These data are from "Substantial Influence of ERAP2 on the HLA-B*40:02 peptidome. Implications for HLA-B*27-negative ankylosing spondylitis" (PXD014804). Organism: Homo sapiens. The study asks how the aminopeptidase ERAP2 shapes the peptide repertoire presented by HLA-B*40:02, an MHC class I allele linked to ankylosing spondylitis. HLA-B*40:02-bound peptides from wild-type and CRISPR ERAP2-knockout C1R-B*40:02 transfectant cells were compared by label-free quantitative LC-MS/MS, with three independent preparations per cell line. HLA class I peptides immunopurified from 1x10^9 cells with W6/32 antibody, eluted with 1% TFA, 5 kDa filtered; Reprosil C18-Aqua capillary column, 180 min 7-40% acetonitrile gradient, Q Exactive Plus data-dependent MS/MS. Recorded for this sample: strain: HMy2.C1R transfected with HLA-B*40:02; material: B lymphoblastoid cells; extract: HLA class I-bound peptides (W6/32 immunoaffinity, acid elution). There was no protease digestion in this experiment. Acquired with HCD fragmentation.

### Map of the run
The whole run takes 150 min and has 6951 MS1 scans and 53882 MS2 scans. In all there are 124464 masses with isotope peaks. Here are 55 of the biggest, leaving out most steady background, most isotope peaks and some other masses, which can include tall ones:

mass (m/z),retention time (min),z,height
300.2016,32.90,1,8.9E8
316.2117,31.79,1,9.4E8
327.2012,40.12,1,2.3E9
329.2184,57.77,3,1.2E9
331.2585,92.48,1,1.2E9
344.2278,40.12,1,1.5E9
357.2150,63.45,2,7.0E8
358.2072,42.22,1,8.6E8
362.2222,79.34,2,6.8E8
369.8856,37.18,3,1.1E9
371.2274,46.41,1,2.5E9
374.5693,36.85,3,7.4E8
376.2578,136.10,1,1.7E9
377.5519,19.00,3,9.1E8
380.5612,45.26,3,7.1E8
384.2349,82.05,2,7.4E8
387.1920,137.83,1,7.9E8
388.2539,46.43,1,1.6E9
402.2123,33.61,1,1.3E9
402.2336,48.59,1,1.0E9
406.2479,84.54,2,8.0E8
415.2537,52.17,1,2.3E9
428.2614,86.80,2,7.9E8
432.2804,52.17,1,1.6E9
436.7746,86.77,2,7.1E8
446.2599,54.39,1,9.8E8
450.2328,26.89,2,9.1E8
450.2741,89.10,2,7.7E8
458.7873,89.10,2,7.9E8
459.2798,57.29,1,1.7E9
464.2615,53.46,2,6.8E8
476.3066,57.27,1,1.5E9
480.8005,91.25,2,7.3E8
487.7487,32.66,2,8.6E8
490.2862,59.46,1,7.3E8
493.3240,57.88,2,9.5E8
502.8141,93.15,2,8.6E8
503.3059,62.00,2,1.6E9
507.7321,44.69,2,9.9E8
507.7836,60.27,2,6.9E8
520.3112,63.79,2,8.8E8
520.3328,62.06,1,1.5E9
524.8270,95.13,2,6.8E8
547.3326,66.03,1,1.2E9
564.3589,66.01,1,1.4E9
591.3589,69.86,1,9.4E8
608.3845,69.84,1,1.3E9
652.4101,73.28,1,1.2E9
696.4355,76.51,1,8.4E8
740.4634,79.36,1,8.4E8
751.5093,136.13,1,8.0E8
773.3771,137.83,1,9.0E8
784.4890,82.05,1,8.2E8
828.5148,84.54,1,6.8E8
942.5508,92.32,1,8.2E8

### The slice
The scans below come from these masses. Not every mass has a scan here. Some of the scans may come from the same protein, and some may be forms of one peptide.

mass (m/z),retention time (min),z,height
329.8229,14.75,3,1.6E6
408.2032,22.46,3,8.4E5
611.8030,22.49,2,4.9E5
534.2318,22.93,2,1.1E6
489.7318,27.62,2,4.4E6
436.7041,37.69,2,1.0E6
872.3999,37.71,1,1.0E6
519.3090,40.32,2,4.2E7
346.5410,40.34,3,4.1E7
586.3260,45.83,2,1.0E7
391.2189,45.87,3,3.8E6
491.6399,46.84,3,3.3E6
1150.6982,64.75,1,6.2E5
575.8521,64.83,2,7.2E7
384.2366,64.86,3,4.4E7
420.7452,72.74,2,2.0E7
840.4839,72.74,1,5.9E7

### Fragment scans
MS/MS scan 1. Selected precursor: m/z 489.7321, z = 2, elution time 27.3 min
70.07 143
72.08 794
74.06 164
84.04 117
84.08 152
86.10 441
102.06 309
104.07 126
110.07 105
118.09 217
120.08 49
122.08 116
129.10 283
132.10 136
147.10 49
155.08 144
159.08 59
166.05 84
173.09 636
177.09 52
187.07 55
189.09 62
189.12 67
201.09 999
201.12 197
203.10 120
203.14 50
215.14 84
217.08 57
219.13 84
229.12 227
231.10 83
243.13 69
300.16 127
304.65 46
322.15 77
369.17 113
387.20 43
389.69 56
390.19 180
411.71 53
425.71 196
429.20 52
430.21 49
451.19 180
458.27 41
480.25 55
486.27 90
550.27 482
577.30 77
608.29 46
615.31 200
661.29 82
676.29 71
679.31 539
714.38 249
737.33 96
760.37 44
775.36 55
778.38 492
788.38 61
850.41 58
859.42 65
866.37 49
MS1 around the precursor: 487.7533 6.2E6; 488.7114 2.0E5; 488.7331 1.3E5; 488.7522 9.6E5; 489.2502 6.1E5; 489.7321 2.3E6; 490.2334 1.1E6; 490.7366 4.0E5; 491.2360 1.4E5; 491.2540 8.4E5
Potential peptides:
1. AEVEVERM[Oxidation] | 0.99
Assigned peaks:
72.08	imm(V)
84.04	imm(E-H2O)
102.06	imm(E)
166.05	y1
173.09	a2
201.09	b2
201.12	internal-EV-CO
229.12	internal-EV
300.16	b3
322.15	y2
387.20	y3-CH4SO
389.69	y6 2+
429.20	b4
451.19	y3
486.27	y4-CH4SO
550.27	y4
615.31	y5-CH4SO
661.29	y5-H2O
679.31	y5
714.38	y6-CH4SO
760.37	y6-H2O
778.38	y6

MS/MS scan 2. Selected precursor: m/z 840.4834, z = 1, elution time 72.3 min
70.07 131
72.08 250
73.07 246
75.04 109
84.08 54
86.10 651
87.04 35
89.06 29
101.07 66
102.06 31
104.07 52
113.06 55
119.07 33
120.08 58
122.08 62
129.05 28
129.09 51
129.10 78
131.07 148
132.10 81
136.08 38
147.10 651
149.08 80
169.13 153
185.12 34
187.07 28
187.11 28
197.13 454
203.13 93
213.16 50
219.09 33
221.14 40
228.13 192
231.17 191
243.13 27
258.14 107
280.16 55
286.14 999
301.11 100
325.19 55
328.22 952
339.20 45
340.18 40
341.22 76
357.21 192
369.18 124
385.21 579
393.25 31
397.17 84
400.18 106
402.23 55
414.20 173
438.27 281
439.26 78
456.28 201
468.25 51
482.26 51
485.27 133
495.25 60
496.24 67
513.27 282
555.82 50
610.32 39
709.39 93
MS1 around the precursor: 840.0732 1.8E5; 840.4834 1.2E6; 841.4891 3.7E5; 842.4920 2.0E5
Potential peptides:
1. GDIVQPVL | 0.99
Assigned peaks:
70.07	imm(P)
72.08	imm(V)
86.10	imm(L/I)
101.07	imm(Q)
132.10	y1
169.13	internal-PV-CO
197.13	internal-PV
213.16	y2-H2O
228.13	internal-VQ
231.17	y2
258.14	a3
286.14	b3
325.19	internal-VQP
328.22	y3
341.22	internal-IVQ
357.21	a4
385.21	b4
438.27	y4-H2O
439.26	y4-NH3
456.28	y4
485.27	a5
495.25	b5-H2O
496.24	b5-NH3
513.27	b5
610.32	b6
709.39	b7

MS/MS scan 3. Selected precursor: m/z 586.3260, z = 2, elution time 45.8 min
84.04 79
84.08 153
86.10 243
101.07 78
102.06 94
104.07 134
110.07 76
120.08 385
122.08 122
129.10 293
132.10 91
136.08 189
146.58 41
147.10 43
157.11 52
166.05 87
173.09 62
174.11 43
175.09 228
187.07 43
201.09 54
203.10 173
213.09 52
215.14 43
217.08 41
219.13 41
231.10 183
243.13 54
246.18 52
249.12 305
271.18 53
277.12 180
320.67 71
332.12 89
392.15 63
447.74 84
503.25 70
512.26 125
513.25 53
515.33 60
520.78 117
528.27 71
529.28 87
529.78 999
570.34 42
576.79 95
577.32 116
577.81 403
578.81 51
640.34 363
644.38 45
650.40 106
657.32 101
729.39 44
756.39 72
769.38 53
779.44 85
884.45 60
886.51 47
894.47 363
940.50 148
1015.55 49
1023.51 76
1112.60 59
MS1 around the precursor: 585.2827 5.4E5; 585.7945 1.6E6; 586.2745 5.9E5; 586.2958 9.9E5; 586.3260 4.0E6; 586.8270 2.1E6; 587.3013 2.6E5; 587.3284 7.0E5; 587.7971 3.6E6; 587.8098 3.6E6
Potential peptides:
1. RELEEVQRL | 0.99
Assigned peaks:
84.04	imm(E-H2O)
86.10	imm(L/I)
101.07	imm(Q)
102.06	imm(E)
132.10	y1
271.18	y2-NH3
512.26	b8-NH3 2+
515.33	y4
520.78	b8 2+
528.27	b4
577.32	parent-H2O 2+
577.81	parent-NH3 2+
644.38	y5
657.32	b5
756.39	b6
884.45	b7
886.51	y7
1015.55	y8
1023.51	b8-NH3

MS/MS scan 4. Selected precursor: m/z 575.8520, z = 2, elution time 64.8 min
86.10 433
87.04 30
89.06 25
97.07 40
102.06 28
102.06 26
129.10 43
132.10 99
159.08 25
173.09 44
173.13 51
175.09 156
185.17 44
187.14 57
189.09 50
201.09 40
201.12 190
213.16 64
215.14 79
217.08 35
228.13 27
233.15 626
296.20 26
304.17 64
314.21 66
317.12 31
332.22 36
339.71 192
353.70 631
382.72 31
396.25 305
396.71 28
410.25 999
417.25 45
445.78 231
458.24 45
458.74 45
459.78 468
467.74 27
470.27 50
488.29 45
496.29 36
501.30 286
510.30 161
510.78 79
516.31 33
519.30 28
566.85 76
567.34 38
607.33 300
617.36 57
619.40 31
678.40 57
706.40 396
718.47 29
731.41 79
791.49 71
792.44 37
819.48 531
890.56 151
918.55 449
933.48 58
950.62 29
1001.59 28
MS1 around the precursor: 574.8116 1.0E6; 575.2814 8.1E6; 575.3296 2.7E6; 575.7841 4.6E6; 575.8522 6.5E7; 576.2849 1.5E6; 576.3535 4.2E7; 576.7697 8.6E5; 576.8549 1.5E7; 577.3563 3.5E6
Potential peptides:
1. AEIRHVLVTL | 0.99
Assigned peaks:
86.10	imm(L/I)
102.06	imm(E)
132.10	y1
173.09	a2
173.13	internal-VT-CO
185.17	internal-VL-CO
201.09	b2
201.12	internal-VT
213.16	internal-VL
215.14	y2-H2O
233.15	y2
304.17	b5 2+
314.21	y3-H2O
332.22	y3
353.70	b6 2+
410.25	b7 2+
459.78	b8 2+
470.27	b4
501.30	b9-H2O 2+
510.30	b9 2+
566.85	parent-H2O 2+
567.34	parent-NH3 2+
607.33	b5
678.40	a6
706.40	b6
791.49	a7
819.48	b7
890.56	a8
918.55	b8
950.62	y8
1001.59	b9-H2O

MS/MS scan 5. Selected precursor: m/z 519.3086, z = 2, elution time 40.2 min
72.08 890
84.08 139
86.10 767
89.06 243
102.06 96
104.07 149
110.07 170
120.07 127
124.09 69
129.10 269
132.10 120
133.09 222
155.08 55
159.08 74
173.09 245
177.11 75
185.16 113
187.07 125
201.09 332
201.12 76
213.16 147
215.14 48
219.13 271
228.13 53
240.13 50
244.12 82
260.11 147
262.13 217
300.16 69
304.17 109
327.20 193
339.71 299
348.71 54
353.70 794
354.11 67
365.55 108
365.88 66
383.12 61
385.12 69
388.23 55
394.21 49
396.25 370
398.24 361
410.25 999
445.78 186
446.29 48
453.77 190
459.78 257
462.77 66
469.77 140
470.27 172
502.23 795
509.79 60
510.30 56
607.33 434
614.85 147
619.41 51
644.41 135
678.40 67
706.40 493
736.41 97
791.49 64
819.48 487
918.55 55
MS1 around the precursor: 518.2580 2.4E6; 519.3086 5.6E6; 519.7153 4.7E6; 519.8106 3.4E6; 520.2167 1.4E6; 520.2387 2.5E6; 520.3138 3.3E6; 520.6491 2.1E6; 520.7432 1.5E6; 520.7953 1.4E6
Relative to scan 4, this peptide measures about 113.09 Da lighter. Recurring here: scan 4's b5, b5 2+, b6, b6 2+, b7, b7 2+, b8 and b8 2+. Moved by the same mass: that scan's y2 to 120.07 (y1 here), y3 to 219.13 (y2 here).
Potential peptides:
1. AEIRHVLVT | 0.99
Assigned peaks:
72.08	imm(V)
86.10	imm(L/I)
102.06	y1-H2O
110.07	imm(H)
120.07	y1
173.09	a2
185.16	internal-VL-CO
201.09	b2
201.12	y2-H2O
213.16	internal-VL
219.13	y2
304.17	b5 2+
353.70	b6 2+
410.25	b7 2+
459.78	b8 2+
470.27	b4
510.30	parent-H2O 2+
607.33	b5
678.40	a6
706.40	b6
791.49	a7
819.48	b7
918.55	b8

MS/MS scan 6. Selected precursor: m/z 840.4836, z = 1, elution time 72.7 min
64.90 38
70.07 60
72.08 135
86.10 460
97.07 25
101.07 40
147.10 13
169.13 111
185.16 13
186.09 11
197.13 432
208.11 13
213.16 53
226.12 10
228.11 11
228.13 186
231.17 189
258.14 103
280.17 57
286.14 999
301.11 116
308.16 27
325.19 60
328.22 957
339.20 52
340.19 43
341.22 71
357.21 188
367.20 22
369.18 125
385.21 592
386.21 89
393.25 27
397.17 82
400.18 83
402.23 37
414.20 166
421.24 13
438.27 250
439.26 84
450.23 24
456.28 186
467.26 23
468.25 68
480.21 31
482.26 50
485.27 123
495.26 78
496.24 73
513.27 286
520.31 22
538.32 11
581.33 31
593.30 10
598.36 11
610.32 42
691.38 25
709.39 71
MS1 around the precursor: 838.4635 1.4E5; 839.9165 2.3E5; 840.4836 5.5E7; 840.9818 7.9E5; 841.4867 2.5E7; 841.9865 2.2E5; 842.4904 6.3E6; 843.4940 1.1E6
The same precursor as scan 2 and at about the same time. Shared peaks include that scan's b3, b4, b5, b6, b7, y2, y3 and y4.
Potential peptides:
1. GDIVQPVL | 0.99
Assigned peaks:
70.07	imm(P)
72.08	imm(V)
86.10	imm(L/I)
101.07	imm(Q)
169.13	internal-PV-CO
197.13	internal-PV
213.16	y2-H2O
226.12	internal-QP
228.13	internal-VQ
231.17	y2
258.14	a3
286.14	b3
325.19	internal-VQP
328.22	y3
341.22	internal-IVQ
357.21	a4
367.20	b4-H2O
385.21	b4
438.27	y4-H2O
439.26	y4-NH3
456.28	y4
485.27	a5
495.26	b5-H2O
496.24	b5-NH3
513.27	b5
538.32	y5-NH3
593.30	b6-NH3
610.32	b6
691.38	b7-H2O
709.39	b7

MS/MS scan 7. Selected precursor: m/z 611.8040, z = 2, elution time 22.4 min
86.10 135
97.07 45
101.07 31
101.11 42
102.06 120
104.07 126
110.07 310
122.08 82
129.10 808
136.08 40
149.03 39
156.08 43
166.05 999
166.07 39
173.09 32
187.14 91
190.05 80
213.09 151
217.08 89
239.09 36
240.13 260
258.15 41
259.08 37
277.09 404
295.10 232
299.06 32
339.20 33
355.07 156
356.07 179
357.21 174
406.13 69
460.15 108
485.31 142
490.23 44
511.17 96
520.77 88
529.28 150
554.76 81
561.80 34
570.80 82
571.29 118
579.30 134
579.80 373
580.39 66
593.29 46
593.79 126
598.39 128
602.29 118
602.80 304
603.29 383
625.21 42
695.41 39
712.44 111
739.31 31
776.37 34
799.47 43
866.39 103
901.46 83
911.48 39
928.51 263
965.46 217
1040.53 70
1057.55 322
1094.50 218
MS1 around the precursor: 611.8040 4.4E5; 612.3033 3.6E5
Potential peptides:
1. KEVKLNSEEM[Oxidation] | 0.99
Assigned peaks:
86.10	imm(L/I)
101.11	a1
102.06	imm(E)
166.05	y1
217.08	internal-SE
240.13	b2-H2O
258.15	b2
277.09	y2-H2O
295.10	y2
339.20	b3-H2O
357.21	b3
406.13	y3-H2O
485.31	b4
511.17	y4
520.77	b9-NH3 2+
529.28	b9 2+
579.80	parent-CH4SO 2+
580.39	b5-H2O
598.39	b5
602.80	parent-H2O 2+
603.29	parent-NH3 2+
625.21	y5
695.41	b6-NH3
712.44	b6
799.47	b7
866.39	y7
901.46	y8-CH4SO
911.48	b8-NH3
928.51	b8
965.46	y8
1040.53	b9-NH3
1057.55	b9
1094.50	y9

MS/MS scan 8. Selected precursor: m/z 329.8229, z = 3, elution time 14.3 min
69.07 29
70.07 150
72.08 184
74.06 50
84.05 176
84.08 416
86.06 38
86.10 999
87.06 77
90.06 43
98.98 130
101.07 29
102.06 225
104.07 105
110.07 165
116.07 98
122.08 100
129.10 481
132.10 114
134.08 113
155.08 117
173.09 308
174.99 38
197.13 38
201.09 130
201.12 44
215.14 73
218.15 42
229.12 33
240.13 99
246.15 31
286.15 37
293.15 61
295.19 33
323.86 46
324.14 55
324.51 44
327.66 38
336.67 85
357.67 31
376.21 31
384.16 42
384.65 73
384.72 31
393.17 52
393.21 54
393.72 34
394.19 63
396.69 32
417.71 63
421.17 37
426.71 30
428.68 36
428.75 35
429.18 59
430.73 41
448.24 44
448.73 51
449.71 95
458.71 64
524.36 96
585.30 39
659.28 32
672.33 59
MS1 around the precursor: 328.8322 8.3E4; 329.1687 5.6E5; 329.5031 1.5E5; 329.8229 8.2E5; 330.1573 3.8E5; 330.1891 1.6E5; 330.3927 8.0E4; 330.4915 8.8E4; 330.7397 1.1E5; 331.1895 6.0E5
Potential peptides:
1. AEKEM[Oxidation]HNL | 0.99
Assigned peaks:
84.05	imm(E-H2O)
84.08	imm(K-NH3)
86.10	imm(L/I)
87.06	imm(N)
102.06	imm(E)
110.07	imm(H)
132.10	y1
173.09	a2
201.09	b2
229.12	y2-NH3
246.15	y2
394.19	y6 2+
426.71	y7-CH4SO 2+
428.68	b7 2+
449.71	y7-H2O 2+
458.71	y7 2+
659.28	y5

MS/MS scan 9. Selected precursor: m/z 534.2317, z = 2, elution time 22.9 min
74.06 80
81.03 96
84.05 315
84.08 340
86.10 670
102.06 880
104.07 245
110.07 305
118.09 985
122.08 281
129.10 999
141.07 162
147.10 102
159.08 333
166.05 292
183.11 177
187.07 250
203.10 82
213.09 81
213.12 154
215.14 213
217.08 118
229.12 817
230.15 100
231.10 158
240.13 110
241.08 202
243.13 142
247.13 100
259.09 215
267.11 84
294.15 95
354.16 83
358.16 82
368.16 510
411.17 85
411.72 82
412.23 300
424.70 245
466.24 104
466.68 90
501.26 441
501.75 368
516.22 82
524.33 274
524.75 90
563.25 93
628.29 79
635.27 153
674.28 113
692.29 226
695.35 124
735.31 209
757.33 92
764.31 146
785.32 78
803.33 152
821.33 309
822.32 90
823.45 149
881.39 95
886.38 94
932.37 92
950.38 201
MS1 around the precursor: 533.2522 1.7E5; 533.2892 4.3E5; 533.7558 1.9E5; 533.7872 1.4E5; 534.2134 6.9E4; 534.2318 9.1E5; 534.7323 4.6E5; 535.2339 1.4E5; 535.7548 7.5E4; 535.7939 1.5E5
Potential peptides:
1. GEKM[Oxidation]TEEEV | 0.99
Assigned peaks:
74.06	imm(T)
84.05	imm(E-H2O)
84.08	imm(K-NH3)
102.06	imm(E)
118.09	y1
159.08	a2
187.07	b2
229.12	y2-H2O
247.13	y2
358.16	y3-H2O
466.68	b8-H2O 2+
563.25	b5
628.29	b6-CH4SO
674.28	b6-H2O
692.29	b6
803.33	b7-H2O
821.33	b7
881.39	y7
886.38	b8-CH4SO
932.37	b8-H2O
950.38	b8

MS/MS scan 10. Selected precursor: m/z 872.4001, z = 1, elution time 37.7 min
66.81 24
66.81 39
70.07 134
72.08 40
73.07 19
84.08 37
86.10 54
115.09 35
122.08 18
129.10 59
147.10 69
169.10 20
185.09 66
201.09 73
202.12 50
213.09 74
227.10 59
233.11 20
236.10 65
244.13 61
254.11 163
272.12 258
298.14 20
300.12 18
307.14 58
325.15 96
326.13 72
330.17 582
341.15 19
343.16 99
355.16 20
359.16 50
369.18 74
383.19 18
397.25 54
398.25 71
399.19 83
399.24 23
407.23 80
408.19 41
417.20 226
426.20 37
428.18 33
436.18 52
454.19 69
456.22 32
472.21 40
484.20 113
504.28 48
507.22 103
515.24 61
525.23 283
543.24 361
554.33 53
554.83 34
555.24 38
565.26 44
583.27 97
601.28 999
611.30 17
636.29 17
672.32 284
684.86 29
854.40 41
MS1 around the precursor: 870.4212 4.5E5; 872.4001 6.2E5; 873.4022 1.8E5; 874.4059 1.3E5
Potential peptides:
1. AEAPSSPDV | 0.99
Assigned peaks:
70.07	imm(P)
72.08	imm(V)
169.10	internal-AP
185.09	internal-PS
201.09	b2
213.09	internal-PD
233.11	y2
244.13	a3
272.12	b3
298.14	internal-EAP
300.12	internal-SPD
330.17	y3
343.16	internal-APSS
369.18	b4
399.19	y4-H2O
417.20	y4
484.20	internal-PSSPD
515.24	a6
525.23	b6-H2O
543.24	b6
583.27	y6-H2O
601.28	y6
672.32	y7

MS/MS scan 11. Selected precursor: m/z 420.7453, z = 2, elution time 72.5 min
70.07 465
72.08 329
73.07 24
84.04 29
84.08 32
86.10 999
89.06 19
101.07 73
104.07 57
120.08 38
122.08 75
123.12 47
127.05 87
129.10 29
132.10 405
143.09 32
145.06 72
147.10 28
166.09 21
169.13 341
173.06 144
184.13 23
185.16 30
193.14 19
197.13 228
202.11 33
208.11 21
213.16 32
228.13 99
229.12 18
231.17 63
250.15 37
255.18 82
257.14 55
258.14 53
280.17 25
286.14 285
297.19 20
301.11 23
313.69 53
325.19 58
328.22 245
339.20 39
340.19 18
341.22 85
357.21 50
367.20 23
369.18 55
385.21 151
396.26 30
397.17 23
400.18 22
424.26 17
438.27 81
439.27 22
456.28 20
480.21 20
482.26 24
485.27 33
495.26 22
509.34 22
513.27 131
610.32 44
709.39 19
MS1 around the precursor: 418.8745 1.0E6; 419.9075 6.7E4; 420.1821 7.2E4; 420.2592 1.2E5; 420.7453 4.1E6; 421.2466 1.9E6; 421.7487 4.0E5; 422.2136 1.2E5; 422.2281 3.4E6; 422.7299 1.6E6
Same neutral mass as scan 2, at another charge and at about the same time. Recurring here: that scan's b4, b5, b6, b7, y1, y2, y3 and y4.
Potential peptides:
1. GDIVQPVL | 0.99
Assigned peaks:
70.07	imm(P)
72.08	imm(V)
84.04	imm(Q-NH3)
86.10	imm(L/I)
101.07	imm(Q)
132.10	y1
145.06	a2
169.13	internal-PV-CO
173.06	b2
197.13	internal-PV
213.16	y2-H2O
228.13	internal-VQ
229.12	internal-DI
231.17	y2
258.14	a3
286.14	b3
325.19	internal-VQP
328.22	y3
341.22	internal-IVQ
357.21	a4
367.20	b4-H2O
385.21	b4
424.26	internal-VQPV
438.27	y4-H2O
456.28	y4
485.27	a5
495.26	b5-H2O
513.27	b5
610.32	b6
709.39	b7

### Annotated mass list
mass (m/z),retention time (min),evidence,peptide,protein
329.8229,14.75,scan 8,AEKEM[Oxidation]HNL,RIOK3
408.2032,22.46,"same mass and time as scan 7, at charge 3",KEVKLNSEEM[Oxidation],RIOK3
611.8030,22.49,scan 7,KEVKLNSEEM[Oxidation],RIOK3
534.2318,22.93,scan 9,GEKM[Oxidation]TEEEV,MYL6 (or a close relative)
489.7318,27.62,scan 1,AEVEVERM[Oxidation],CCHCR1
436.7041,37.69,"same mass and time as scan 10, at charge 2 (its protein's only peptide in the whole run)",AEAPSSPDV,PHRF1 (rests on one peptide)
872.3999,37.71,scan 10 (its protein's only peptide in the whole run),AEAPSSPDV,PHRF1 (rests on one peptide)
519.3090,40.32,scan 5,AEIRHVLVT,MYL6
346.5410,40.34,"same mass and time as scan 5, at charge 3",AEIRHVLVT,MYL6
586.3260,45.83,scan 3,RELEEVQRL,CCHCR1
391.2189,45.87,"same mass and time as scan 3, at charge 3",RELEEVQRL,CCHCR1
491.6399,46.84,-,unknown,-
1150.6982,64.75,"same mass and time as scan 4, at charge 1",AEIRHVLVTL,MYL6
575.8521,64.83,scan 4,AEIRHVLVTL,MYL6
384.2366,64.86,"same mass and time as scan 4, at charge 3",AEIRHVLVTL,MYL6
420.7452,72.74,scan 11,GDIVQPVL,ACOT7 (or a close relative)
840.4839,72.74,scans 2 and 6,GDIVQPVL,ACOT7 (or a close relative)

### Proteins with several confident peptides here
- Scans 1 and 3: 2 peptides of Coiled-coil alpha-helical rod protein 1 (CCHCR1, Q8TD31). These scans cover residues 166-174 and 392-399 of its 782 residues.
- Scans 4, 5 and 9: 3 peptides of Myosin light polypeptide 6 (MYL6, P60660). These scans cover residues 107-125 of its 151 residues. 1 of the peptides could also come from a close relative.
- Scans 7 and 8: 2 peptides of Serine/threonine-protein kinase RIO3 (RIOK3, O14730). These scans cover residues 329-336 and 373-382 of its 519 residues.